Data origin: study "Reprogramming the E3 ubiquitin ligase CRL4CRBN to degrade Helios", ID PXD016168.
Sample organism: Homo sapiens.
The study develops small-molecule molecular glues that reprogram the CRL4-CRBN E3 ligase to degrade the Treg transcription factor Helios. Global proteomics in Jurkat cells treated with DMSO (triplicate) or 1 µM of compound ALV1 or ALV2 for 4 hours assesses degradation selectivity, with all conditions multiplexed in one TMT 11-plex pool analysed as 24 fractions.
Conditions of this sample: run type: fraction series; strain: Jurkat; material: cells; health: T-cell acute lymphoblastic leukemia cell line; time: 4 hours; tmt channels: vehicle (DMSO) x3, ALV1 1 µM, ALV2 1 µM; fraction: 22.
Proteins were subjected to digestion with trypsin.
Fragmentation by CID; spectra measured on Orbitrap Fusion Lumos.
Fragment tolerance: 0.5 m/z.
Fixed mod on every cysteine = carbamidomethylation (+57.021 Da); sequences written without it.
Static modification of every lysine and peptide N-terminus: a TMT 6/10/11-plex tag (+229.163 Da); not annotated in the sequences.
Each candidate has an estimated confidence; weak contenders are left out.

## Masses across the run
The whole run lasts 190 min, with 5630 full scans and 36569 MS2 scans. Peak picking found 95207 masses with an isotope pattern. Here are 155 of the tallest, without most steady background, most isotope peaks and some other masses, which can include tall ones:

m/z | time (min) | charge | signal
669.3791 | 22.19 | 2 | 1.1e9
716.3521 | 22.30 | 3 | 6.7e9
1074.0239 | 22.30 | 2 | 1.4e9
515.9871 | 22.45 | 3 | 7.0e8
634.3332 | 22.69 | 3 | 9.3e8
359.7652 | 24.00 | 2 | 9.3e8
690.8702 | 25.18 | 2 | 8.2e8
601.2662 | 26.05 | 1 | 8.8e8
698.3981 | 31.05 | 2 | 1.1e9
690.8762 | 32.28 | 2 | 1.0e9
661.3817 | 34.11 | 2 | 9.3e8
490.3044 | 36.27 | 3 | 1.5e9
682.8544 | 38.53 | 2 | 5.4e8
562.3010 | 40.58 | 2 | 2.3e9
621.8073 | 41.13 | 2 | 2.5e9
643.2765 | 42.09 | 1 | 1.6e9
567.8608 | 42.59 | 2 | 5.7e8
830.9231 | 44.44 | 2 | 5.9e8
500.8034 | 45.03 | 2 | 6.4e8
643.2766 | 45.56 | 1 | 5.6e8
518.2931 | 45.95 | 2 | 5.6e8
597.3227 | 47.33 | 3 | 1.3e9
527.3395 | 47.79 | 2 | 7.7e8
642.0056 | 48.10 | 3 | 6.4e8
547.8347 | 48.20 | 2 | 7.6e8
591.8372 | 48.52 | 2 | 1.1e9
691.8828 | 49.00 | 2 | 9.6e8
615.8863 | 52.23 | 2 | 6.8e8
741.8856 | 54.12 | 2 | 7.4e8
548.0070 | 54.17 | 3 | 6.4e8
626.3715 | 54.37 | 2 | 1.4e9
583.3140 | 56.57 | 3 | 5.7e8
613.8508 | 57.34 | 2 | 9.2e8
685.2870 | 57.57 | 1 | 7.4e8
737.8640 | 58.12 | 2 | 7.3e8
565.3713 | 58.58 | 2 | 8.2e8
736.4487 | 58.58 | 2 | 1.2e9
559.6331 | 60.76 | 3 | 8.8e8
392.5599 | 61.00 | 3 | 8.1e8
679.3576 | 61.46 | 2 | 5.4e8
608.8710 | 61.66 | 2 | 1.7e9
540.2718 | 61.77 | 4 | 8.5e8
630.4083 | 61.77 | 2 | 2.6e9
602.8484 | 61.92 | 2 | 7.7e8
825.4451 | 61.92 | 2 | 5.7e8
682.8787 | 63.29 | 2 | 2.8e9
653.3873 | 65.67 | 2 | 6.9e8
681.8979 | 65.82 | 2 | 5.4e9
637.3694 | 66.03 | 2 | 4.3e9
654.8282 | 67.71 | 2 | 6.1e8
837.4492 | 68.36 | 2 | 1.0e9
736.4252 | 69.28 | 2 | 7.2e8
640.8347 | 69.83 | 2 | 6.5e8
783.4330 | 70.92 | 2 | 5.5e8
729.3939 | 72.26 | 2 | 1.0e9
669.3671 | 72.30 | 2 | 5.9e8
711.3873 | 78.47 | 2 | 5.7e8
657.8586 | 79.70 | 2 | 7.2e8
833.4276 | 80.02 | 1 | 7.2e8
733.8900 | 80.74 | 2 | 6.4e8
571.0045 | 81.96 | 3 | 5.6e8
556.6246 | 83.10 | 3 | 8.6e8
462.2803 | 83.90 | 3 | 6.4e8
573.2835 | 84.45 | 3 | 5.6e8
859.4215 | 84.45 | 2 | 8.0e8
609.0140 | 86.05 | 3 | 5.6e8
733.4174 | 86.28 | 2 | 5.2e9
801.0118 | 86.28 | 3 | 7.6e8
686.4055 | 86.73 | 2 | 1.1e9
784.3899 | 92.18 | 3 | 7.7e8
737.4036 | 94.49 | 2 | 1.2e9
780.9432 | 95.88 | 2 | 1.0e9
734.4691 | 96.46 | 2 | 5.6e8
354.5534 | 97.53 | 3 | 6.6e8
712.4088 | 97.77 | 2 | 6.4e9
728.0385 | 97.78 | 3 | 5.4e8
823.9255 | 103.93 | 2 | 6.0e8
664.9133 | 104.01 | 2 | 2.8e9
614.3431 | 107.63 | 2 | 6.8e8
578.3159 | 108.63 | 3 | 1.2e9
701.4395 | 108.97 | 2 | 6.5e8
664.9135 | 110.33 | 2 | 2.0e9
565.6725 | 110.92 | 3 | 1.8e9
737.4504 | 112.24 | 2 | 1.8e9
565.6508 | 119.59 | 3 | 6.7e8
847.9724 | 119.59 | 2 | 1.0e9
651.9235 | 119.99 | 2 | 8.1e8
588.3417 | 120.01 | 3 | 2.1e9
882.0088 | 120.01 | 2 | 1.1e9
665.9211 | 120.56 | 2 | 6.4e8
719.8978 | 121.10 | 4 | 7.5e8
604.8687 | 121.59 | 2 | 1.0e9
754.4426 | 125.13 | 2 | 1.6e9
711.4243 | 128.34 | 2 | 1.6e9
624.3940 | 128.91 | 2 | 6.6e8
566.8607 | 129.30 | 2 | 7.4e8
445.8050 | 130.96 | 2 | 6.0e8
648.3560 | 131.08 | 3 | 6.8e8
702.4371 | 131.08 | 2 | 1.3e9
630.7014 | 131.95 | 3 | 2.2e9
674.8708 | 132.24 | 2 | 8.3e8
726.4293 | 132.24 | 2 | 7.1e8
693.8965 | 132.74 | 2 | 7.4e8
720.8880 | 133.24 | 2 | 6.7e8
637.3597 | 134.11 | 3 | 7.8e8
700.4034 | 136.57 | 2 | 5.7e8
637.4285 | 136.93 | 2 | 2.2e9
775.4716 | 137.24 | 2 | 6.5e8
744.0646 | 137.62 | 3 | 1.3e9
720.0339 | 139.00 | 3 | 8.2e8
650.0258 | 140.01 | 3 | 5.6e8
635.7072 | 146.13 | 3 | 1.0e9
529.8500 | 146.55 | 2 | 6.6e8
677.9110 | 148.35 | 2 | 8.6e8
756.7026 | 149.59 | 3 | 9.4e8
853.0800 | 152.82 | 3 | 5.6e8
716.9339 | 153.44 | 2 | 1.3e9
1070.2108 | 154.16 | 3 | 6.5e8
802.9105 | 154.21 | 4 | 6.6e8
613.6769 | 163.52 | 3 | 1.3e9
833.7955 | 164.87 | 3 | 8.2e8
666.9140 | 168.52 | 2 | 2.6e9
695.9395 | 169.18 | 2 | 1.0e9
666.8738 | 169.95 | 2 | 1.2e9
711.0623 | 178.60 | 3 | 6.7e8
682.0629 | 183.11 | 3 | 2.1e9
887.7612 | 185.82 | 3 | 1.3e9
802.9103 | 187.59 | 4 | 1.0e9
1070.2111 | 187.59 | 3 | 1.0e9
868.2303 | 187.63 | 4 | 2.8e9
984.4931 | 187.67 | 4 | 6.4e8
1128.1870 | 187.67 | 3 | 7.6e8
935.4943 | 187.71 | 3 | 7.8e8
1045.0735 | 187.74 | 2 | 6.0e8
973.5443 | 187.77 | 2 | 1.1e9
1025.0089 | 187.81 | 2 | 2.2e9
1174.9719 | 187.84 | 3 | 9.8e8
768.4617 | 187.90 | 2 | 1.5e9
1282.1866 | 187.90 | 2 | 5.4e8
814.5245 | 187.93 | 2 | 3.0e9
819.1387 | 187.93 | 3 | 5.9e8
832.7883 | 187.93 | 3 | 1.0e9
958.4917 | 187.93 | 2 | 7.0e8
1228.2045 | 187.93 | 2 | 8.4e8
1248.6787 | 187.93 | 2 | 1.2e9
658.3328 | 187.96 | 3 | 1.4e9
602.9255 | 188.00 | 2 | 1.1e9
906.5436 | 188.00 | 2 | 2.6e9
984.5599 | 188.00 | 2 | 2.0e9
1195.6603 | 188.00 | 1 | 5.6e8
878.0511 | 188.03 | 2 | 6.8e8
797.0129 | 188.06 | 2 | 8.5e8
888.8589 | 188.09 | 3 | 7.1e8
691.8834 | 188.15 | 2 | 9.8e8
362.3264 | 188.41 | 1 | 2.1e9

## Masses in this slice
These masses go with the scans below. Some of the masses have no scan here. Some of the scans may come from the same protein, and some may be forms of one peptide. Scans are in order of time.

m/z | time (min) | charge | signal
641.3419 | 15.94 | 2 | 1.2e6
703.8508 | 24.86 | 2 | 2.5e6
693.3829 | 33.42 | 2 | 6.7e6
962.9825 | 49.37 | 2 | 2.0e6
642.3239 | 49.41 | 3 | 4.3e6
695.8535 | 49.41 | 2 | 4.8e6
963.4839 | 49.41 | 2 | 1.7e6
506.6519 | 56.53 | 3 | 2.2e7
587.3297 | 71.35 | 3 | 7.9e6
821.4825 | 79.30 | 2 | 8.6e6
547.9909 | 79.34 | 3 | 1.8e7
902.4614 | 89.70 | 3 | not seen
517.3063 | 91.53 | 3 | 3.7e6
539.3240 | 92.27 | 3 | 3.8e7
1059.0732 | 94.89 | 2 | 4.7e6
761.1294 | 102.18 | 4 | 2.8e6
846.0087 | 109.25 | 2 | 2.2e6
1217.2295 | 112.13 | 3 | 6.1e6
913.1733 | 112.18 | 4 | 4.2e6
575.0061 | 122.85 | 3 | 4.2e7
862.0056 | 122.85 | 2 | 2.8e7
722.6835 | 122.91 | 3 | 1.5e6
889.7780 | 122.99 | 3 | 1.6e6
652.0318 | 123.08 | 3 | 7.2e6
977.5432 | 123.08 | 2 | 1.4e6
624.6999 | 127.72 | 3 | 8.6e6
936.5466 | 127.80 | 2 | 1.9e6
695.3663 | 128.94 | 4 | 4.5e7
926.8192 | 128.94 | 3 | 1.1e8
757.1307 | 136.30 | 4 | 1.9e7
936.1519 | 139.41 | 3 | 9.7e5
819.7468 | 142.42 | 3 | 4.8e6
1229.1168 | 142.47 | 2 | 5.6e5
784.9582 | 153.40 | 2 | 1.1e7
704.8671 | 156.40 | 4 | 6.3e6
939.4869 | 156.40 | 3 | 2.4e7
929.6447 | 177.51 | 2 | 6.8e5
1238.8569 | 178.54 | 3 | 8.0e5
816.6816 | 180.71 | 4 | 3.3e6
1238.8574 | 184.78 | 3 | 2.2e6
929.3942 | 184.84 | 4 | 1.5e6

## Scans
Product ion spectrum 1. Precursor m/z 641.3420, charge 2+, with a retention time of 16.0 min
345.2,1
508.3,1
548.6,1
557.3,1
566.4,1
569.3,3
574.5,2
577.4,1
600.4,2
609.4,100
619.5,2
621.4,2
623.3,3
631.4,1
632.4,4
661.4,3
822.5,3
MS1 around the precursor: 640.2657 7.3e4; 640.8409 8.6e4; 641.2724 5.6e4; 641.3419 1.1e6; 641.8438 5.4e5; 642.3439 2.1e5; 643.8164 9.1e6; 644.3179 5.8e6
Peak labels: 574.5 -> y3, 661.4 -> y4, 621.4 -> b3, 632.4 -> prec-H2O^2
Plausible peptides: {"DM(+15.99)ESPTK": "90%"}

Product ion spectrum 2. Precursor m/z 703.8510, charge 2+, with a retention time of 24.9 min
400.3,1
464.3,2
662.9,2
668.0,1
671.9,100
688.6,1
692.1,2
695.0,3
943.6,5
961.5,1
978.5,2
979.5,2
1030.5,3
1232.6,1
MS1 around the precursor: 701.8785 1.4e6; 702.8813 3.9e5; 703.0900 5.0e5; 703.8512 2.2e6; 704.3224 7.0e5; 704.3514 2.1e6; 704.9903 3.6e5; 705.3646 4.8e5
Peak labels: 943.6 -> y9, 1030.5 -> y10, 464.3 -> b2, 1232.6 -> b10, 695.0 -> prec-H2O^2
Plausible peptides: {"M(+15.99)SPPPSGFGER": "90%"}

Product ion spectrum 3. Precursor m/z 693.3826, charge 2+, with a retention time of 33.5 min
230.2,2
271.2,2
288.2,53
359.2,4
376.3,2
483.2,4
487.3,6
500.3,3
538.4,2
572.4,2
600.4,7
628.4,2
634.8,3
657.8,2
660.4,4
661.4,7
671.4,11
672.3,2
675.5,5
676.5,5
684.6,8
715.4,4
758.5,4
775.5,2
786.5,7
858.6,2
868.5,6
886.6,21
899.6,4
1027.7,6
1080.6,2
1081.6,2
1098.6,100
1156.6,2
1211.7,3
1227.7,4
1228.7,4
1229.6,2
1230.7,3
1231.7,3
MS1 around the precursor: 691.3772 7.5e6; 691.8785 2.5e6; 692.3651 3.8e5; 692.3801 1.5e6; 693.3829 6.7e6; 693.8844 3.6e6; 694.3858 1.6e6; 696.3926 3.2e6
Peak labels: 288.2 -> y2, 500.3 -> y4, 628.4 -> y5, 715.4 -> y6, 786.5 -> y7, 899.6 -> y8, 1027.7 -> y9, 359.2 -> b1, 487.3 -> b2, 600.4 -> b3, 671.4 -> b4, 758.5 -> b5, 886.6 -> b6, 1098.6 -> b8, 1211.7 -> b9, 271.2 -> y2-NH3, 868.5 -> b6-H2O, 1080.6 -> b8-H2O, 1081.6 -> b8-NH3, 572.4 -> a3, 684.6 -> prec-H2O^2, 672.3 -> b4 13C
Plausible peptides: {"EQLASQPDLR": "99%"}

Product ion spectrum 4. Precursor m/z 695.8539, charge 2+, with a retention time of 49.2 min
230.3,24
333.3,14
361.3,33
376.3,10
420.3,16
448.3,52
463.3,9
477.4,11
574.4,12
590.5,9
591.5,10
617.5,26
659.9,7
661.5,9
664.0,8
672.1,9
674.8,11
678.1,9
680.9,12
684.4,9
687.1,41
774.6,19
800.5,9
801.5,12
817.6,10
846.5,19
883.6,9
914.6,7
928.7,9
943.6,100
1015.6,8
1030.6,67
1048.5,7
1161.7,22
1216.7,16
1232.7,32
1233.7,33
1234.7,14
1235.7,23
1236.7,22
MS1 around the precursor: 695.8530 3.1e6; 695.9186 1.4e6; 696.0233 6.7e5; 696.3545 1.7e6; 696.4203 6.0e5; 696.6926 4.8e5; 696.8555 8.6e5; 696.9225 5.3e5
Compared with scan 2, this peptide measures about 15.99 Da lighter. Shared peaks include that scan's y9 and y10. Moved by the same mass: scan 2's b2 to 448.3, b10 to 1216.7.
Peak labels: 846.5 -> y8, 943.6 -> y9, 1030.6 -> y10, 448.3 -> b2, 883.6 -> b7, 1216.7 -> b10, 463.3 -> y9-H2O^2, 333.3 -> a1, 420.3 -> a2, 361.3 -> y3 or b1, 687.1 -> prec-H2O^2
Plausible peptides: {"MSPPPSGFGER": "99%"}

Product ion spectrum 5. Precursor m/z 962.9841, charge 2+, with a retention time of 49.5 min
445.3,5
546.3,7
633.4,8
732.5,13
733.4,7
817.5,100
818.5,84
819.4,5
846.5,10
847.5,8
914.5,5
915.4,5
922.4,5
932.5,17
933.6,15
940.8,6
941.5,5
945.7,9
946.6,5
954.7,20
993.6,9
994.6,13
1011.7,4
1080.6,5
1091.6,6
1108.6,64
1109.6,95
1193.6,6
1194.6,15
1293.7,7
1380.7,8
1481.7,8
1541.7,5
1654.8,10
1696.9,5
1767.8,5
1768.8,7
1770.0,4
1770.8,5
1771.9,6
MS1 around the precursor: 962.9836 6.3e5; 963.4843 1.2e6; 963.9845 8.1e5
Peak labels: 817.5 -> y8, 932.5 -> y9, 1193.6 -> y11, 445.3 -> b2, 546.3 -> b3, 633.4 -> b4, 732.5 -> b5, 846.5 -> b6, 993.6 -> b7, 1108.6 -> b8, 914.5 -> y9-H2O, 915.4 -> y9-NH3, 1091.6 -> b8-NH3, 1080.6 -> a8, 733.4 -> b5 13C
Plausible peptides: {"SQTSVNFN(+0.98)GSSSNIPR": "90%"}

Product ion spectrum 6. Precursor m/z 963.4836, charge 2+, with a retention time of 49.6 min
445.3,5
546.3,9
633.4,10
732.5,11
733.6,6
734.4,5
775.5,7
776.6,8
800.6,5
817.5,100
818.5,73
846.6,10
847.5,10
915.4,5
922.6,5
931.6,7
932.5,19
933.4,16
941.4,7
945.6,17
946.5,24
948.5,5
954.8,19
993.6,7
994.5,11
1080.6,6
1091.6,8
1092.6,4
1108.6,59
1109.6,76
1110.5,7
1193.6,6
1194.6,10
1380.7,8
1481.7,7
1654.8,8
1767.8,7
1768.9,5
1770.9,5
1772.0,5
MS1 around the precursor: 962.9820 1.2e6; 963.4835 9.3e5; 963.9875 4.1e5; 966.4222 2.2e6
Peak labels: 817.5 -> y8, 932.5 -> y9, 1193.6 -> y11, 445.3 -> b2, 546.3 -> b3, 633.4 -> b4, 732.5 -> b5, 846.6 -> b6, 993.6 -> b7, 1108.6 -> b8, 800.6 -> y8-NH3, 915.4 -> y9-NH3, 1091.6 -> b8-NH3, 1080.6 -> a8, 954.8 -> prec-NH3^2, 733.6 -> b5 13C, 1092.6 -> b8-NH3 13C
Plausible peptides: {"SQTSVNFN(+0.98)GSSSNIPR with an M+1 precursor": "60%"}

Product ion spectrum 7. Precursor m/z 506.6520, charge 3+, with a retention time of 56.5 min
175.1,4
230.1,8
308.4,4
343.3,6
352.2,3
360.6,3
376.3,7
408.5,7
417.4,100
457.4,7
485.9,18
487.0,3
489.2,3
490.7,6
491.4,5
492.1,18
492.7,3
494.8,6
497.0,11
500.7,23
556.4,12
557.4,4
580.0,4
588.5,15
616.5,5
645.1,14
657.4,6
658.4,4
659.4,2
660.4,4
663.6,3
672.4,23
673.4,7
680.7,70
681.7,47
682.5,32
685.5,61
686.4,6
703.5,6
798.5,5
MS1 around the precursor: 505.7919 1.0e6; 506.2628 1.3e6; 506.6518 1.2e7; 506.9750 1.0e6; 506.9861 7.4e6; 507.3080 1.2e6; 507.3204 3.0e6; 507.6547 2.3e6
Peak labels: no assignments
Plausible peptides: unassigned

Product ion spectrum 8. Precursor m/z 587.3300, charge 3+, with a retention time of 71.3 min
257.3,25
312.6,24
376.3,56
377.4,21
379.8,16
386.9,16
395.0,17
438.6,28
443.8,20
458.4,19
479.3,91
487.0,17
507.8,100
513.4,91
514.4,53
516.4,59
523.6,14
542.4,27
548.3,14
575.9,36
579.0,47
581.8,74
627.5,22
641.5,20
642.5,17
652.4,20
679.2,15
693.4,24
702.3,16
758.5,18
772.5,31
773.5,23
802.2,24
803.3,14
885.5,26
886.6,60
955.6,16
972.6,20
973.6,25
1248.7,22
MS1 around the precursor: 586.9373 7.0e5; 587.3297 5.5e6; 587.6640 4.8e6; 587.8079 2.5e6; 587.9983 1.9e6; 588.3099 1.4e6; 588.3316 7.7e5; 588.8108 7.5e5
Peak labels: 376.3 -> y1, 513.4 -> y2, 257.3 -> y2^2, 641.5 -> y3, 395.0 -> y4^2, 438.6 -> y5^2, 523.6 -> y7^2, 458.4 -> b2, 772.5 -> b5, 386.9 -> b5^2, 885.5 -> b6, 972.6 -> b7, 487.0 -> b7^2, 377.4 -> y1 13C
Plausible peptides: {"LDEQGLSFQHK": "99%"}

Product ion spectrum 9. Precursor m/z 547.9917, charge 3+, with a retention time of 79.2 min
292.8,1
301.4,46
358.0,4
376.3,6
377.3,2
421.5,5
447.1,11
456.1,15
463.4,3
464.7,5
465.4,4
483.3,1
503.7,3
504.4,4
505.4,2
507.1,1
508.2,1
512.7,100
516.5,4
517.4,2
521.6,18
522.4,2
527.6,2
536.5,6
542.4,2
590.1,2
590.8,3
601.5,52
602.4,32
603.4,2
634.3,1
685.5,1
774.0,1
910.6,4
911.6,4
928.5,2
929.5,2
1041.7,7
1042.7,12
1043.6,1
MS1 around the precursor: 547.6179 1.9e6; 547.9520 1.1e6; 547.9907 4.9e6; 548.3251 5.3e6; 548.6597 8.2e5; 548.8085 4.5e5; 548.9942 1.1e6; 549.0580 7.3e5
Peak labels: 376.3 -> y1, 504.4 -> y2, 601.5 -> y3, 301.4 -> y3^2, 358.0 -> y4^2, 421.5 -> b6^2, 928.5 -> b7, 1041.7 -> b8, 521.6 -> b8^2, 910.6 -> b7-H2O, 456.1 -> b7-H2O^2, 512.7 -> b8-H2O^2, 377.3 -> y1 13C
Plausible peptides: {"DPALNTSLPQK": "90%"}

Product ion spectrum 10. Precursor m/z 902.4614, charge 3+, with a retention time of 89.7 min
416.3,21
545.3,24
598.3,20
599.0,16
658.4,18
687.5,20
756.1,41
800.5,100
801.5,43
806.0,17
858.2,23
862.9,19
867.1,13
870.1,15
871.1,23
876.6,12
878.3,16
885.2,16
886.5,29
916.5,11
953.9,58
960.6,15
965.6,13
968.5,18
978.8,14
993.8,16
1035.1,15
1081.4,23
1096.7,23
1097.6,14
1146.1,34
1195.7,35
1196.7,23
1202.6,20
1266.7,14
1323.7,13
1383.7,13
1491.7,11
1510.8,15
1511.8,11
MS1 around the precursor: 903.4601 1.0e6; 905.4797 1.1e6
Peak labels: 416.3 -> y3, 545.3 -> y4, 658.4 -> y5, 916.5 -> y7, 1510.8 -> y13, 756.1 -> y13^2, 953.9 -> y17^2, 687.5 -> b4, 800.5 -> b5, 968.5 -> b7, 1096.7 -> b8, 1195.7 -> b9, 1323.7 -> b10, 1081.4 -> b18^2, 1202.6 -> b20^2, 886.5 -> b15-H2O^2, 801.5 -> b5 13C, 1097.6 -> b8 13C, 1196.7 -> b9 13C, 1511.8 -> y13 13C
Plausible peptides: {"QNSQLPAQVQN(-17.03)GPSQEELEIQR": "30%", "QNSQLPAQVQNGPSQ(-17.03)EELEIQR": "10%"}

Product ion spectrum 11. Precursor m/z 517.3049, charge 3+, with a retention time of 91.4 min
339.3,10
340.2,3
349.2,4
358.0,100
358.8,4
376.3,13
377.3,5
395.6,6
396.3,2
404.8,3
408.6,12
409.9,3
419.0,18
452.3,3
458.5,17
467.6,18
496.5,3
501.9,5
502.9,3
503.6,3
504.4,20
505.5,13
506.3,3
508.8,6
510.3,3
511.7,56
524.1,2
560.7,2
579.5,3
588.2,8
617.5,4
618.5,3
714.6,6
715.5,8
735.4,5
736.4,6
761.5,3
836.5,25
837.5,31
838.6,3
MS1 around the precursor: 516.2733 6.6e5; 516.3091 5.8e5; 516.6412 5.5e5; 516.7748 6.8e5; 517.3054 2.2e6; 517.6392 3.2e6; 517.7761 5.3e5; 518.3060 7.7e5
Peak labels: 376.3 -> y1, 504.4 -> y2, 714.6 -> y4, 358.0 -> y4^2, 408.6 -> y5^2, 735.4 -> b5, 836.5 -> b6, 419.0 -> b6^2, 467.6 -> b7^2, 458.5 -> b7-H2O^2, 588.2 -> b4 or b9^2, 511.7 -> prec-H2O^3
Plausible peptides: {"SSSPFTPLQK": "99%"}

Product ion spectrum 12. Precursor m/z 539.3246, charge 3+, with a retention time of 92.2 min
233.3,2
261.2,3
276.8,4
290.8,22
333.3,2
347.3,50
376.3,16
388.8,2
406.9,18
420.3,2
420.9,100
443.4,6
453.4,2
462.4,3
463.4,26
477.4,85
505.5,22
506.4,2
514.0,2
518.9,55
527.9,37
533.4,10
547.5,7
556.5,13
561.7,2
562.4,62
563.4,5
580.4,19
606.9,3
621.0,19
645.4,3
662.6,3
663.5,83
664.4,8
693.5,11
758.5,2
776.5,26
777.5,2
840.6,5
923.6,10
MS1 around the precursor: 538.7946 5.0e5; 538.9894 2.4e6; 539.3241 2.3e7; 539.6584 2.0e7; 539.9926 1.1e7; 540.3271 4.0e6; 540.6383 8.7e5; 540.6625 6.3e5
Peak labels: 376.3 -> y1, 505.5 -> y2, 562.4 -> y3, 663.5 -> y4, 776.5 -> y5, 388.8 -> y5^2, 923.6 -> y6, 462.4 -> y6^2, 518.9 -> y7^2, 443.4 -> b2, 580.4 -> b3, 290.8 -> b3^2, 693.5 -> b4, 347.3 -> b4^2, 840.6 -> b5, 420.9 -> b5^2, 477.4 -> b6^2, 527.9 -> b7^2, 556.5 -> b8^2, 621.0 -> b9^2, 645.4 -> y4-H2O, 758.5 -> y5-H2O, 453.4 -> y6-H2O^2, 547.5 -> b8-H2O^2, 533.4 -> prec-H2O^3, 506.4 -> y2 13C, 664.4 -> y4 13C, 777.5 -> y5 13C
Plausible peptides: {"NVHLFITGEK": "99%"}

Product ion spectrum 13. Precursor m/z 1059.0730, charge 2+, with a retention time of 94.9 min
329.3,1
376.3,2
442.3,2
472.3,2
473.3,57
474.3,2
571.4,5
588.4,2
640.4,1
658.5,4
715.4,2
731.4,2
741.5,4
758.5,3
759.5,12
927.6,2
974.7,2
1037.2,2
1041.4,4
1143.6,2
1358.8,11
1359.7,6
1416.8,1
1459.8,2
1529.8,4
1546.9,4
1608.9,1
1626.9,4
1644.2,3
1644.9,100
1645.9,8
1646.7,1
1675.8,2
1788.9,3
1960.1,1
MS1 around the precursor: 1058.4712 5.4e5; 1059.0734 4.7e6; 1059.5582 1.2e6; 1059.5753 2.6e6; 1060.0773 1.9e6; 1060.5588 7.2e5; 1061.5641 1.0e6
Peak labels: 376.3 -> y1, 473.3 -> y2, 588.4 -> y3, 758.5 -> y5, 1358.8 -> y11, 1459.8 -> y12, 1546.9 -> y13, 1788.9 -> y15, 329.3 -> b1, 442.3 -> b2, 658.5 -> b4, 759.5 -> b5, 927.6 -> b7, 1143.6 -> b9, 1359.7 -> b11, 1416.8 -> b12, 1644.9 -> b14, 640.4 -> b4-H2O, 1626.9 -> b14-H2O, 731.4 -> a5, 474.3 -> y2 13C, 1645.9 -> b14 13C
Plausible peptides: {"VLESTPAESSEGLDPK": "99%"}

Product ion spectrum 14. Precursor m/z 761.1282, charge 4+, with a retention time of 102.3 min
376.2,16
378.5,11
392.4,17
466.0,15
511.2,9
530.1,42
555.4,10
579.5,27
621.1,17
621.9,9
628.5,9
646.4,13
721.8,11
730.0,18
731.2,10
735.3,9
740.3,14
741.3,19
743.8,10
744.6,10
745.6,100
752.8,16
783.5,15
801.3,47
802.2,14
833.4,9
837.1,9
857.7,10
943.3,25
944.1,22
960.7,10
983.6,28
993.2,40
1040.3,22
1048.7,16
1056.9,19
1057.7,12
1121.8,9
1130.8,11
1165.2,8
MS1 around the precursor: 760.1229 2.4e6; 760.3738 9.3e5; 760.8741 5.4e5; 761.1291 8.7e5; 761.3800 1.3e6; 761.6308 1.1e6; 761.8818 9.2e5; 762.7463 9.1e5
Peak labels: 555.4 -> y4, 721.8 -> y11^2, 943.3 -> y15^2, 1056.9 -> y17^2, 646.4 -> b4, 783.5 -> b5, 392.4 -> b5^2, 466.0 -> b6^2, 530.1 -> b7^2, 579.5 -> b8^2, 743.8 -> b11^2, 801.3 -> b12^2, 857.7 -> b13^2
Plausible peptides: {"EVTSHFQVTLNDIQLQM(+15.99)EQHNER": "90%"}

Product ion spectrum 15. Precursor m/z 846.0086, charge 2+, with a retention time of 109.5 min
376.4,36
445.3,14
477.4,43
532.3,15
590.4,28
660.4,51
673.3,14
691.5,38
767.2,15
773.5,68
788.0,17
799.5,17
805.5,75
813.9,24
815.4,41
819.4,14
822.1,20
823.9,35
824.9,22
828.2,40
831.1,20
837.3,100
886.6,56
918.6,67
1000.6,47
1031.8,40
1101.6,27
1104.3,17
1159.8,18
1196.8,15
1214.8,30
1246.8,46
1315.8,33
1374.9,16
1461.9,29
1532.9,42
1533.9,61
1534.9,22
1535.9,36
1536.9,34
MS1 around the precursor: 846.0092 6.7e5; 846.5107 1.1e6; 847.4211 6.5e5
Peak labels: 376.4 -> y1, 477.4 -> y2, 590.4 -> y3, 691.5 -> y4, 805.5 -> y5, 918.6 -> y6, 1031.8 -> y7, 1159.8 -> y8, 1246.8 -> y9, 1374.9 -> y10, 445.3 -> b2, 532.3 -> b3, 660.4 -> b4, 773.5 -> b5, 886.6 -> b6, 1000.6 -> b7, 1101.6 -> b8, 1214.8 -> b9, 1315.8 -> b10, 1196.8 -> b9-H2O, 837.3 -> prec-H2O^2
Plausible peptides: {"SQSQLLNTLTK": "99%"}

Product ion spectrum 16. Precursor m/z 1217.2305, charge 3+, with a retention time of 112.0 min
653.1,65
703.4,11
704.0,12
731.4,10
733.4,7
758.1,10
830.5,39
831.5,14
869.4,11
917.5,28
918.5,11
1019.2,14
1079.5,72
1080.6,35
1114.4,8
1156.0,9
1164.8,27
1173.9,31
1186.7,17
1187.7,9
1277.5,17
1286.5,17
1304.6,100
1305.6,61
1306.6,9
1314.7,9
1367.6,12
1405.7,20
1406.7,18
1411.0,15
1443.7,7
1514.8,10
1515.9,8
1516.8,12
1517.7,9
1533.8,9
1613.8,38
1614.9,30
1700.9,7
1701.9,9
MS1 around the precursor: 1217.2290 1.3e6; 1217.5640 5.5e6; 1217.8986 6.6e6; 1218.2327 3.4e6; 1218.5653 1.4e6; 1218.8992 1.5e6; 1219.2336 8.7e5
Peak labels: 869.4 -> y6, 1079.5 -> y8, 1304.6 -> y11, 653.1 -> y11^2, 1405.7 -> y12, 1533.8 -> y14, 1019.2 -> y21^2, 1367.6 -> y29^2, 1411.0 -> y30^2, 731.4 -> b5, 830.5 -> b6, 917.5 -> b7, 1186.7 -> b10, 1314.7 -> b12, 1443.7 -> b13, 1514.8 -> b14, 758.1 -> b14^2, 1613.8 -> b15, 1700.9 -> b16, 1173.9 -> b25^2, 1286.5 -> b28^2, 1516.8 -> y14-NH3, 1114.4 -> b24-H2O^2, 1164.8 -> b25-H2O^2, 703.4 -> a5 or y12^2, 831.5 -> b6 13C, 1080.6 -> y8 13C, 1187.7 -> b10 13C, 1305.6 -> y11 13C, 1406.7 -> y12 13C, 1515.9 -> b14 13C, 1517.7 -> y14-NH3 13C, 1614.9 -> b15 13C, 1701.9 -> b16 13C
Plausible peptides: {"N(+0.98)GEAEVSPTAGAEAVSGGGSGTGATPGAPLCCTLCR": "85%"}

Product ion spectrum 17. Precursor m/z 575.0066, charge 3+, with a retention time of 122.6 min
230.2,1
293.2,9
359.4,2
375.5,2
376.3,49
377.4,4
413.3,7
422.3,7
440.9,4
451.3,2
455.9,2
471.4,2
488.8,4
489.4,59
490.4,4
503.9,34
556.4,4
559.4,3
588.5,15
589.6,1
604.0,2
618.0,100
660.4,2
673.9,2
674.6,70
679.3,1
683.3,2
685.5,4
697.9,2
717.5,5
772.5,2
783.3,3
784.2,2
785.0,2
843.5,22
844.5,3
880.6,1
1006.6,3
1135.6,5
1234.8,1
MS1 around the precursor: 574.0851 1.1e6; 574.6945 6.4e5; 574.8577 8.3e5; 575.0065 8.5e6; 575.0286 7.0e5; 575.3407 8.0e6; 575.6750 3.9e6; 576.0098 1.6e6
Peak labels: 376.3 -> y1, 489.4 -> y2, 588.5 -> y3, 717.5 -> y4, 880.6 -> y5, 440.9 -> y5^2, 556.4 -> b3, 685.5 -> b4, 772.5 -> b5, 843.5 -> b6, 422.3 -> b6^2, 1006.6 -> b7, 503.9 -> b7^2, 1135.6 -> b8, 1234.8 -> b9, 618.0 -> b9^2, 674.6 -> b10^2, 413.3 -> b6-H2O^2, 559.4 -> b8-H2O^2, 377.4 -> y1 13C, 490.4 -> y2 13C, 589.6 -> y3 13C, 844.5 -> b6 13C
Plausible peptides: {"QVVESAYEVIK": "99%"}

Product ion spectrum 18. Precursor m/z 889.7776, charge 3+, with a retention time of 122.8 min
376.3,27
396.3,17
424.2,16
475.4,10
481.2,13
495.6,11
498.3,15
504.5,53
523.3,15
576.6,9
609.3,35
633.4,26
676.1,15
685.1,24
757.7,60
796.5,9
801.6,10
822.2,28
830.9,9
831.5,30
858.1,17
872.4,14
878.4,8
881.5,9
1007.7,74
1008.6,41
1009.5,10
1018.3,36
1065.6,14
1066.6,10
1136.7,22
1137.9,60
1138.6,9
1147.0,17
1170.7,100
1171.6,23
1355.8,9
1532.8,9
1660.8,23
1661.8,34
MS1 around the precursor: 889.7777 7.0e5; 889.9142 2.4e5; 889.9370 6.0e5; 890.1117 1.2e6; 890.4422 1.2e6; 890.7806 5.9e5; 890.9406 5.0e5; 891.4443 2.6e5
Peak labels: 376.3 -> y1, 475.4 -> y2, 576.6 -> y3, 633.4 -> y4, 796.5 -> y5, 1007.7 -> y7, 504.5 -> y7^2, 1136.7 -> y8, 1065.6 -> b8, 685.1 -> b11^2, 1660.8 -> b13, 830.9 -> b13^2, 1018.3 -> b16^2, 1147.0 -> b19^2, 676.1 -> b11-H2O^2, 1137.9 -> b19-H2O^2, 1008.6 -> y7 13C, 1066.6 -> b8 13C
Plausible peptides: {"SWTSSSSLSDTYEPNYGTVK": "90%"}

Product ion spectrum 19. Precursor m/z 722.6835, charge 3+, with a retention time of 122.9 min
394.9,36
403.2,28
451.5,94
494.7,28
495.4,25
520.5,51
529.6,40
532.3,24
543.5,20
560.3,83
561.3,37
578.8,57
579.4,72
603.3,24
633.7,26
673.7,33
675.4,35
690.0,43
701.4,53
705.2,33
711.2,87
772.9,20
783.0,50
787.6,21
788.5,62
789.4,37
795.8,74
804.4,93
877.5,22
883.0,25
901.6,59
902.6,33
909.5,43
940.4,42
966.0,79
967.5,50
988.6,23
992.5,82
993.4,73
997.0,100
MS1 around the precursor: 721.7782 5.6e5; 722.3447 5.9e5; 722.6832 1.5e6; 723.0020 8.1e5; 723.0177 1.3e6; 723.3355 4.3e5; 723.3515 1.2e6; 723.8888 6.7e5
Peak labels: 403.2 -> y3, 532.3 -> y4, 603.3 -> y5, 877.5 -> y7, 992.5 -> y8, 633.7 -> y11^2, 690.0 -> y12^2, 795.8 -> y14^2, 675.4 -> b4, 788.5 -> b5, 901.6 -> b6, 988.6 -> b7, 789.4 -> b5 13C, 902.6 -> b6 13C
Plausible peptides: {"GECVLLSSVDNCAEDIR": "99%"}

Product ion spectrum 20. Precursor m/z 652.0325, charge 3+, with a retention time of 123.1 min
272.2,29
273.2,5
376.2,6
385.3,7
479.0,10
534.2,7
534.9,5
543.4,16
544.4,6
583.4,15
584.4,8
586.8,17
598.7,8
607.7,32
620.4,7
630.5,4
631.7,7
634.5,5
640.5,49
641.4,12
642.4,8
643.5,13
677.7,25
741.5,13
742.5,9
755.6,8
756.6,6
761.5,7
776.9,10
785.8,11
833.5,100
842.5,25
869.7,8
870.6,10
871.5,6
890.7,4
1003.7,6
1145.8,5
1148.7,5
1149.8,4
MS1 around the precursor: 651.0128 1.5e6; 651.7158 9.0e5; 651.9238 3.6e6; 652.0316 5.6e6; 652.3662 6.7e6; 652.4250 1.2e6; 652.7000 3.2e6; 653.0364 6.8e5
Peak labels: 272.2 -> y2, 385.3 -> y3, 583.4 -> y5, 640.5 -> y6, 741.5 -> y7, 870.6 -> y8, 755.6 -> b5, 869.7 -> b6, 479.0 -> b7^2, 607.7 -> b9^2, 785.8 -> b13^2, 890.7 -> b15^2, 543.4 -> b3 or y10^2, 776.9 -> b13-H2O^2 or b13-NH3^2, 641.4 -> y6 13C, 871.5 -> y8 13C
Plausible peptides: {"ALEVLNSQETGPTLPR": "99%"}

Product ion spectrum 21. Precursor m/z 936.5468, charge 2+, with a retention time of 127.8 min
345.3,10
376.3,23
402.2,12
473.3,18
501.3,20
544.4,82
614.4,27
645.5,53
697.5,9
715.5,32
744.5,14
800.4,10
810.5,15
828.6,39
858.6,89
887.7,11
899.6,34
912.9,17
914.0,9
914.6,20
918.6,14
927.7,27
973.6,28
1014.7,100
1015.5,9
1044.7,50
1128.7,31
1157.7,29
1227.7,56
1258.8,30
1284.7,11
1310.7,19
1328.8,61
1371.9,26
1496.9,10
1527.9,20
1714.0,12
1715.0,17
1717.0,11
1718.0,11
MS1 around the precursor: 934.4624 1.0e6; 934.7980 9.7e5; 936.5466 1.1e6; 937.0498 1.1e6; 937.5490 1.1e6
Peak labels: 376.3 -> y1, 544.4 -> y3, 645.5 -> y4, 744.5 -> y5, 858.6 -> y6, 973.6 -> y7, 1044.7 -> y8, 1157.7 -> y9, 1258.8 -> y10, 1371.9 -> y11, 1527.9 -> y13, 345.3 -> b1, 402.2 -> b2, 501.3 -> b3, 614.4 -> b4, 715.5 -> b5, 828.6 -> b6, 899.6 -> b7, 1014.7 -> b8, 1128.7 -> b9, 1227.7 -> b10, 1328.8 -> b11, 1496.9 -> b13, 697.5 -> b5-H2O, 810.5 -> b6-H2O, 1310.7 -> b11-H2O, 473.3 -> a3, 927.7 -> prec-H2O^2, 1015.5 -> b8 13C
Plausible peptides: {"DGVLTLAN(+0.98)NVTPAK": "99%"}

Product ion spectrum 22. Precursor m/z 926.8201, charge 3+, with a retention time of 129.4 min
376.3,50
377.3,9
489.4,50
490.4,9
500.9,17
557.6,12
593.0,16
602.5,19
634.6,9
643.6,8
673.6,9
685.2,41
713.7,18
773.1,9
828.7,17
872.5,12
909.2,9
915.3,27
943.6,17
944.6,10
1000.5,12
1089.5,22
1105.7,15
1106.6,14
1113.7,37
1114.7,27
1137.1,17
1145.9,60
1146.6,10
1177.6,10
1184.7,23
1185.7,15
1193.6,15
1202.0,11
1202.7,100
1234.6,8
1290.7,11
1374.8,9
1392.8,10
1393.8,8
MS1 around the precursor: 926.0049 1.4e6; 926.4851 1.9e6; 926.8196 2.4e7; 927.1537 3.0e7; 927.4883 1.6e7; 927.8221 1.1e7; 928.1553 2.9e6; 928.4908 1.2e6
Peak labels: 376.3 -> y1, 489.4 -> y2, 602.5 -> y3, 673.6 -> y4, 1105.7 -> y8, 1234.6 -> y9, 1392.8 -> y11, 872.5 -> b8, 943.6 -> b9, 1000.5 -> b10, 500.9 -> b10^2, 1113.7 -> b11, 557.6 -> b11^2, 1184.7 -> b12, 593.0 -> b12^2, 643.6 -> b13^2, 773.1 -> b16^2, 1145.9 -> b23^2, 1202.0 -> b24^2, 1374.8 -> y11-H2O, 634.6 -> b13-H2O^2, 685.2 -> b14-H2O^2, 828.7 -> b17-H2O^2, 377.3 -> y1 13C, 490.4 -> y2 13C, 944.6 -> b9 13C, 1114.7 -> b11 13C, 1185.7 -> b12 13C, 1393.8 -> y11 13C
Plausible peptides: {"AAAASAAEAGIATTGTEDSDDALLK": "99%"}

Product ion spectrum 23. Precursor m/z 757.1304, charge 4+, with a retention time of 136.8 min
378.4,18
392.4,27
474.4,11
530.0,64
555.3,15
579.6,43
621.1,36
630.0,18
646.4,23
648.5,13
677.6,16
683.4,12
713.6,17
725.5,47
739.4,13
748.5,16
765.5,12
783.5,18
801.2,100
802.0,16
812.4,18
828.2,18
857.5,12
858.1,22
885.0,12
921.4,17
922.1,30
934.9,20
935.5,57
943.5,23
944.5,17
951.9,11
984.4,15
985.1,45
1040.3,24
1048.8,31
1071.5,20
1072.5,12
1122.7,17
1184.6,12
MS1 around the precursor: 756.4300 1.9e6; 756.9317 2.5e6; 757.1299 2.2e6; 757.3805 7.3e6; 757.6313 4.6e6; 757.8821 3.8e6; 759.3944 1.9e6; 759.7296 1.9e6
Relative to scan 14, the neutral mass is about 15.99 Da lighter. Shared peaks include that scan's b4, b5, b5^2, b7^2, b8^2, b12^2, b13^2 and y4. Moved by the same mass, divided by the ion's charge: that scan's y11^2 to 713.6, y15^2 to 934.9, y17^2 to 1048.8.
Peak labels: 555.3 -> y4, 683.4 -> y5, 812.4 -> y6, 943.5 -> y7, 1071.5 -> y8, 1184.6 -> y9, 713.6 -> y11^2, 828.2 -> y13^2, 934.9 -> y15^2, 984.4 -> y16^2, 1048.8 -> y17^2, 748.5 -> y18^3, 646.4 -> b4, 783.5 -> b5, 392.4 -> b5^2, 530.0 -> b7^2, 579.6 -> b8^2, 630.0 -> b9^2, 801.2 -> b12^2, 857.5 -> b13^2, 921.4 -> b14^2, 765.5 -> b5-H2O, 944.5 -> y7 13C, 1072.5 -> y8 13C
Plausible peptides: {"EVTSHFQVTLNDIQLQMEQHNER": "99%"}

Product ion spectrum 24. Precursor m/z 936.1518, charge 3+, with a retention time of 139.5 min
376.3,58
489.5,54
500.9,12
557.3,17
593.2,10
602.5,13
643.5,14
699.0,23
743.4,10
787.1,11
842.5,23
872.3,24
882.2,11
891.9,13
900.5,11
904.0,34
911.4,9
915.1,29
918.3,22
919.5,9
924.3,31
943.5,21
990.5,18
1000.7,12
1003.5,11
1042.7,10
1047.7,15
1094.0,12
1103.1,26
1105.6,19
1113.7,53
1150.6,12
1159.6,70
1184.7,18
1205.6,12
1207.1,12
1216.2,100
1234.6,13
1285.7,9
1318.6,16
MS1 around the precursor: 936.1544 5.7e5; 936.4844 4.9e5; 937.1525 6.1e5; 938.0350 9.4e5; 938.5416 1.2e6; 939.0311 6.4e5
Peak labels: 376.3 -> y1, 489.5 -> y2, 602.5 -> y3, 990.5 -> y7, 1105.6 -> y8, 1234.6 -> y9, 904.0 -> y15^2, 743.4 -> b7, 943.5 -> b9, 1000.7 -> b10, 500.9 -> b10^2, 1113.7 -> b11, 557.3 -> b11^2, 1184.7 -> b12, 593.2 -> b12^2, 1285.7 -> b13, 643.5 -> b13^2, 787.1 -> b16^2, 1103.1 -> b22^2, 1159.6 -> b23^2, 1216.2 -> b24^2, 1318.6 -> y10-NH3, 699.0 -> b14-H2O^2, 842.5 -> b17-H2O^2, 1094.0 -> b22-H2O^2, 1150.6 -> b23-H2O^2, 1207.1 -> b24-H2O^2
Plausible peptides: {"AAAASAAEAGIATT(+27.99)GTEDSDDALLK": "40%", "AAAASAAEAGIATTGT(+27.99)EDSDDALLK": "40%"}

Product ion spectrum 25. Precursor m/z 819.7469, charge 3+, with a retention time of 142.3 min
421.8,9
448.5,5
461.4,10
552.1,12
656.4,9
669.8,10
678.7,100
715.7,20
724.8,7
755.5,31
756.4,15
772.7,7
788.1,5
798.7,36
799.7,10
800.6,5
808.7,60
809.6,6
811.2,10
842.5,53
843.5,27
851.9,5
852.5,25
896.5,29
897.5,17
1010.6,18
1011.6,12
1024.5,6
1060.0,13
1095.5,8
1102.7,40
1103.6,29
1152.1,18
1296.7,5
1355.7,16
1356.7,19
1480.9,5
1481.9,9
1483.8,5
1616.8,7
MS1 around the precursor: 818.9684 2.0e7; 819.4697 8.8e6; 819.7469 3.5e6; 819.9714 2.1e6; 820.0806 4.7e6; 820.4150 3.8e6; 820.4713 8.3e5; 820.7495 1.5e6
Peak labels: 896.5 -> y9, 1010.6 -> y10, 1355.7 -> y13, 678.7 -> y13^2, 808.7 -> y15^2, 851.9 -> y16^2, 656.4 -> b6, 755.5 -> b7, 842.5 -> b8, 421.8 -> b8^2, 1102.7 -> b10, 552.1 -> b10^2, 724.8 -> b13^2, 1024.5 -> b19^2, 1095.5 -> b21^2, 715.7 -> b13-H2O^2, 772.7 -> b14-H2O^2, 756.4 -> b7 13C, 843.5 -> b8 13C, 897.5 -> y9 13C, 1011.6 -> y10 13C, 1103.6 -> b10 13C
Plausible peptides: {"GGPGSAVSPYPTFNPSSDVAALH": "90%"}

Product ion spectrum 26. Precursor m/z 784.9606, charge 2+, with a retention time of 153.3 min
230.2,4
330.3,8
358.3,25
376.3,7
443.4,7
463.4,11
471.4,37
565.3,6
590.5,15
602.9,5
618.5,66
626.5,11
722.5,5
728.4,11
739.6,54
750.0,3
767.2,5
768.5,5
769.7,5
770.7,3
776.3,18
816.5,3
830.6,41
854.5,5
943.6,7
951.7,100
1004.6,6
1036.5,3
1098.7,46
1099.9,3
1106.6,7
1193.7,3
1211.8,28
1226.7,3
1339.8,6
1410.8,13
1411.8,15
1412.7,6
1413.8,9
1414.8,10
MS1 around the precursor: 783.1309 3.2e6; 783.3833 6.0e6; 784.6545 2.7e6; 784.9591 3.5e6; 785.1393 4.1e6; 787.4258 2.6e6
Peak labels: 376.3 -> y1, 463.4 -> y2, 626.5 -> y3, 739.6 -> y4, 854.5 -> y5, 951.7 -> y6, 1098.7 -> y7, 1211.8 -> y8, 358.3 -> b1, 471.4 -> b2, 618.5 -> b3, 830.6 -> b5, 943.6 -> b6, 1106.6 -> b7, 1193.7 -> b8, 722.5 -> y4-NH3, 330.3 -> a1, 443.4 -> a2, 590.5 -> a3, 776.3 -> prec-H2O^2
Plausible peptides: {"QLFPDLYSK": "99%"}

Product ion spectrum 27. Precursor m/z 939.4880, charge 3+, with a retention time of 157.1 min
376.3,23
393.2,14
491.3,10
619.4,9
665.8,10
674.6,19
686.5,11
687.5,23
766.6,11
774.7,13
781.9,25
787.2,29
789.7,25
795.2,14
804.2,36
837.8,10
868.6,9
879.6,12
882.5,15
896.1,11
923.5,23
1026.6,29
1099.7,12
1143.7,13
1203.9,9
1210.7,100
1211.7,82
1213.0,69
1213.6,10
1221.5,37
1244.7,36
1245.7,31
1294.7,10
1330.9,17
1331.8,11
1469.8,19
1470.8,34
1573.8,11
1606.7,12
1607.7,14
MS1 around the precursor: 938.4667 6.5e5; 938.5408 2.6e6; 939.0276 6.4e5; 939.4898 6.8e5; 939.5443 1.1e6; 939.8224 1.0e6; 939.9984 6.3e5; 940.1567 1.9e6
Peak labels: 376.3 -> y1, 491.3 -> y2, 619.4 -> y3, 766.6 -> y4, 879.6 -> y5, 1026.6 -> y6, 1210.7 -> y8, 674.6 -> y9^2, 787.2 -> y11^2, 837.8 -> y12^2, 1213.0 -> y18^2, 393.2 -> b1, 868.6 -> b5, 1143.7 -> b7, 1244.7 -> b8, 1469.8 -> b10, 1606.7 -> b11, 804.2 -> b11^2, 896.1 -> b13^2, 1099.7 -> b16^2, 1221.5 -> b18^2, 795.2 -> b11-H2O^2, 1211.7 -> y8 13C, 1245.7 -> b8 13C, 1607.7 -> b11 13C
Plausible peptides: {"YPYQSFQTPQHPSFLFQDK": "99%"}

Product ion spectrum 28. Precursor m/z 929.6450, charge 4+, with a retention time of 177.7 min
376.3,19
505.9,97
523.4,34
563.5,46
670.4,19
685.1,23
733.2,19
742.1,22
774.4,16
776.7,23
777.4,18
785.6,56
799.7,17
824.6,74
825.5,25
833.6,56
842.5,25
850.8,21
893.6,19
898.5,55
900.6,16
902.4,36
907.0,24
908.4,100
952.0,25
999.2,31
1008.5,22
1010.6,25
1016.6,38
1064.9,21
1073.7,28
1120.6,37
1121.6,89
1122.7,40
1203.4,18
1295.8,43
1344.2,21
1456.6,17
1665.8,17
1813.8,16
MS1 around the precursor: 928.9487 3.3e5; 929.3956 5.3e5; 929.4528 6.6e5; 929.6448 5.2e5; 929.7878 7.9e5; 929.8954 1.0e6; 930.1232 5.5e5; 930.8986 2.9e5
Peak labels: 376.3 -> y1, 523.4 -> y2, 670.4 -> y3, 1010.6 -> y6, 505.9 -> y6^2, 563.5 -> y7^2, 685.1 -> y9^2, 742.1 -> y10^2, 785.6 -> y11^2, 850.8 -> y12^2, 908.4 -> y13^2, 952.0 -> y14^2, 1016.6 -> y15^2, 774.4 -> b5, 842.5 -> b13^2, 907.0 -> b14^2, 1073.7 -> b17^2, 1295.8 -> b21^2, 1121.6 -> y17-H2O^2, 1665.8 -> b13-H2O, 999.2 -> b16-H2O^2, 1344.2 -> b22-H2O^2, 1203.4 -> y18-H2O^2 or y18-NH3^2
Plausible peptides: {"WEGGDSNSDDYDLESDMSNGWDPNEM(+15.99)FK with an M+1 precursor": "95%"}

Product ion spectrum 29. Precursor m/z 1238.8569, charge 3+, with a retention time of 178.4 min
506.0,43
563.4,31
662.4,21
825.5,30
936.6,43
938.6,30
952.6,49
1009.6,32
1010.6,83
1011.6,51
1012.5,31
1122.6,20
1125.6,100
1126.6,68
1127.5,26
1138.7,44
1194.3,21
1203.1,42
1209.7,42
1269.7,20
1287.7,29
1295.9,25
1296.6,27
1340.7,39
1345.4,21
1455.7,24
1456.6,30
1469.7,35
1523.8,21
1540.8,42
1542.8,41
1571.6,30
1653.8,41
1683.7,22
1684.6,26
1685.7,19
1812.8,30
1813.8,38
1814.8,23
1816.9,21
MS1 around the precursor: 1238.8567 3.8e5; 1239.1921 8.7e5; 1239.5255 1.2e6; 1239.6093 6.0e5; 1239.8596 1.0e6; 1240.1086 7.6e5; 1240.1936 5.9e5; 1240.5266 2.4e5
Peak labels: 1010.6 -> y6, 506.0 -> y6^2, 1125.6 -> y7, 563.4 -> y7^2, 1269.7 -> y19^2, 1455.7 -> b11, 1683.7 -> b13, 1812.8 -> b14, 1295.9 -> b21^2, 1011.6 -> y6 13C, 1126.6 -> y7 13C, 1684.6 -> b13 13C, 1813.8 -> b14 13C
Plausible peptides: {"WEGGDSNSDDYDLESDMSNGWDPNEM(+15.99)FK": "60%"}

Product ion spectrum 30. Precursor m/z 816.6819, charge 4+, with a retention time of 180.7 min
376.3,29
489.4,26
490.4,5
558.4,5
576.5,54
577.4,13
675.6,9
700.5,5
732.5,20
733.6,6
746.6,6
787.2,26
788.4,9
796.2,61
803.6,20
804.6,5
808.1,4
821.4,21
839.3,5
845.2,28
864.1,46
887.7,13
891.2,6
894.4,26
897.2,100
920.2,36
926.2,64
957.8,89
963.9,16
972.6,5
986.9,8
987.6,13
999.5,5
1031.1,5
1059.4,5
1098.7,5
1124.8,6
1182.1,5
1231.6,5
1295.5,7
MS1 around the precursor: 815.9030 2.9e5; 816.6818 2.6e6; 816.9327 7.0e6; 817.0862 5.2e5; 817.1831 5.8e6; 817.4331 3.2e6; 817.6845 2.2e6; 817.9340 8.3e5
Peak labels: 376.3 -> y1, 489.4 -> y2, 576.5 -> y3, 675.6 -> y4, 732.5 -> y5, 803.6 -> y6, 746.6 -> b12^2, 796.2 -> b13^2, 894.4 -> b15^2, 986.9 -> b16^2, 1124.8 -> b19^2, 821.4 -> b21^3, 1295.5 -> b23^2, 864.1 -> b23^3, 897.2 -> b24^3, 926.2 -> b25^3, 963.9 -> b26^3, 558.4 -> y3-H2O, 787.2 -> b13-H2O^2, 490.4 -> y2 13C, 577.4 -> y3 13C, 733.6 -> y5 13C
Plausible peptides: {"HGWVLGEHGDSSVPVWSGMNVAGVSLK": "99%"}

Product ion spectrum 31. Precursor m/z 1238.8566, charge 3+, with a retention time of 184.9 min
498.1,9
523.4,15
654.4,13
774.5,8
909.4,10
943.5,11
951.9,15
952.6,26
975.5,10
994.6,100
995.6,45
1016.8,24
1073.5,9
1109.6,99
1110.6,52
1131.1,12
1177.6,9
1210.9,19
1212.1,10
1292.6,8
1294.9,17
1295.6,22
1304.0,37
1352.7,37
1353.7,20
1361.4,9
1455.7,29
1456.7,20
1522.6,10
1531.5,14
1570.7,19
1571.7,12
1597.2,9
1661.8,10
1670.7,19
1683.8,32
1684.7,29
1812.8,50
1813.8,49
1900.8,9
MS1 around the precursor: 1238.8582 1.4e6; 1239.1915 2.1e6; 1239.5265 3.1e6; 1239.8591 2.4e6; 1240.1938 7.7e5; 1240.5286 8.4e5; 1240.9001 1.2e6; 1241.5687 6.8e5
Peak labels: 523.4 -> y2, 654.4 -> y3, 994.6 -> y6, 498.1 -> y6^2, 1109.6 -> y7, 1295.6 -> y8, 1352.7 -> y9, 951.9 -> y14^2, 1016.8 -> y15^2, 774.5 -> b5, 975.5 -> b7, 1177.6 -> b9, 1292.6 -> b10, 1455.7 -> b11, 1570.7 -> b12, 1683.8 -> b13, 1812.8 -> b14, 1210.9 -> b20^2, 1304.0 -> b21^2, 1361.4 -> b22^2, 1531.5 -> b25^2, 995.6 -> y6 13C, 1110.6 -> y7 13C, 1353.7 -> y9 13C, 1456.7 -> b11 13C, 1571.7 -> b12 13C, 1684.7 -> b13 13C, 1813.8 -> b14 13C
Plausible peptides: {"WEGGDSNSDDYDLESDM(+15.99)SNGWDPNEMFK": "99%"}

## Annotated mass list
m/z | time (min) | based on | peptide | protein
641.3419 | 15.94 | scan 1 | DM(+15.99)ESPTK | MAP4
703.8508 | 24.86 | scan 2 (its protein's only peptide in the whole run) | M(+15.99)SPPPSGFGER | RAVER1 (rests on one peptide)
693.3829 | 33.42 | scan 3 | EQLASQPDLR | RNF6
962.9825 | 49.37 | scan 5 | SQTSVNFN(+0.98)GSSSNIPR | RNF6
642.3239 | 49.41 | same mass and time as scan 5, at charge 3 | SQTSVNFN(+0.98)GSSSNIPR | RNF6
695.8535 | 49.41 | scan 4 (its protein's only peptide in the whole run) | MSPPPSGFGER | RAVER1 (rests on one peptide)
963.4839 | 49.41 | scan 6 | SQTSVNFN(+0.98)GSSSNIPR with an M+1 precursor (uncertain) | RNF6, if the peptide is right
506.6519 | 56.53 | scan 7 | no label | -
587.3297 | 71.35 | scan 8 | LDEQGLSFQHK | SIPA1L2
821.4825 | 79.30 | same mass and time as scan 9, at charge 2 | DPALNTSLPQK | RAPGEF6
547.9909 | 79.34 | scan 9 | DPALNTSLPQK | RAPGEF6
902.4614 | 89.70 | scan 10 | QNSQLPAQVQN(-17.03)GPSQEELEIQR (only a guess) | ENAH, if the peptide is right
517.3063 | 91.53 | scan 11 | SSSPFTPLQK | UTP25
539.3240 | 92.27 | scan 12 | NVHLFITGEK | UTP25
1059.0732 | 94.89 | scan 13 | VLESTPAESSEGLDPK | RAPGEF6
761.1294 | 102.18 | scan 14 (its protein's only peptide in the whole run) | EVTSHFQVTLNDIQLQM(+15.99)EQHNER | TXLNA (rests on one peptide)
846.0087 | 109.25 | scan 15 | SQSQLLNTLTK | UTP25
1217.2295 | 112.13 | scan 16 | N(+0.98)GEAEVSPTAGAEAVSGGGSGTGATPGAPLCCTLCR | IRF2BP1
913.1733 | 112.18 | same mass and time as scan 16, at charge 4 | N(+0.98)GEAEVSPTAGAEAVSGGGSGTGATPGAPLCCTLCR | IRF2BP1
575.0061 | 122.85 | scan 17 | QVVESAYEVIK | LDHA
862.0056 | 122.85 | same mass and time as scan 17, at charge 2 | QVVESAYEVIK | LDHA
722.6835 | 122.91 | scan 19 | GECVLLSSVDNCAEDIR | SIPA1L2
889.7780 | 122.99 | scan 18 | SWTSSSSLSDTYEPNYGTVK | RAPGEF6
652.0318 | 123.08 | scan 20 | ALEVLNSQETGPTLPR | ENAH
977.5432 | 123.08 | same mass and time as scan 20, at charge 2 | ALEVLNSQETGPTLPR | ENAH
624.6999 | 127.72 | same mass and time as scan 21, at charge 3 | DGVLTLAN(+0.98)NVTPAK | MAP4
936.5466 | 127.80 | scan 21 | DGVLTLAN(+0.98)NVTPAK | MAP4
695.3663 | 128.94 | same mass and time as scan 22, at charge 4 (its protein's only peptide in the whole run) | AAAASAAEAGIATTGTEDSDDALLK | PSMD4 (or a close relative) (rests on one peptide)
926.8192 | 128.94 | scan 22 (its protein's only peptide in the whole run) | AAAASAAEAGIATTGTEDSDDALLK | PSMD4 (or a close relative) (rests on one peptide)
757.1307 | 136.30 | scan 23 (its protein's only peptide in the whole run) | EVTSHFQVTLNDIQLQMEQHNER | TXLNA (rests on one peptide)
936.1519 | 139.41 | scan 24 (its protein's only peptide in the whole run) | AAAASAAEAGIATT(+27.99)GTEDSDDALLK (site uncertain) | PSMD4 (or a close relative) (rests on one peptide)
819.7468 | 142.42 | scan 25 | GGPGSAVSPYPTFNPSSDVAALH | ANXA1
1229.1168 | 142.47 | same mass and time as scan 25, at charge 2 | GGPGSAVSPYPTFNPSSDVAALH | ANXA1
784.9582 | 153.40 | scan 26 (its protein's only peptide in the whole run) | QLFPDLYSK | DCLRE1B (rests on one peptide)
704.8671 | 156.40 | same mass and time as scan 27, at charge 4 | YPYQSFQTPQHPSFLFQDK | LGALS3BP
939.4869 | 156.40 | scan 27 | YPYQSFQTPQHPSFLFQDK | LGALS3BP
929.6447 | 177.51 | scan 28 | WEGGDSNSDDYDLESDMSNGWDPNEM(+15.99)FK with an M+1 precursor | ATXN2L
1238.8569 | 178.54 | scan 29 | WEGGDSNSDDYDLESDMSNGWDPNEM(+15.99)FK (uncertain) | ATXN2L, if the peptide is right
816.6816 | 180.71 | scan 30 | HGWVLGEHGDSSVPVWSGMNVAGVSLK | LDHA
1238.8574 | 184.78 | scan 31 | WEGGDSNSDDYDLESDM(+15.99)SNGWDPNEMFK | ATXN2L
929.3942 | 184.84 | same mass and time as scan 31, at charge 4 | WEGGDSNSDDYDLESDM(+15.99)SNGWDPNEMFK | ATXN2L

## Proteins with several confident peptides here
- Scans 1 and 21: 2 peptides of Microtubule-associated protein 4 (MAP4, P27816). These scans cover residues 277-283 and 561-574 of its 1152 residues.
- Scans 3 and 5: 2 peptides of E3 ubiquitin-protein ligase RNF6 (RNF6, Q9Y252). These scans cover residues 81-90 and 199-214 of its 685 residues. Scan 6 may belong here too.
- Scans 8 and 19: 2 peptides of Signal-induced proliferation-associated 1-like protein 2 (SIPA1L2, Q9P2F8). These scans cover residues 598-608 and 917-933 of its 1722 residues.
- Scans 9, 13 and 18: 3 peptides of Rap guanine nucleotide exchange factor 6 (RAPGEF6, Q8TEU7). These scans cover residues 1200-1210, 1432-1451 and 1454-1469 of its 1601 residues.
- Scans 11, 12 and 15: 3 peptides of U3 small nucleolar RNA-associated protein 25 homolog (UTP25, Q68CQ4). These scans cover residues 8-18, 271-280 and 747-756 of its 756 residues.
- Scans 17 and 30: 2 peptides of L-lactate dehydrogenase A chain (LDHA, P00338). These scans cover residues 186-212 and 233-243 of its 332 residues.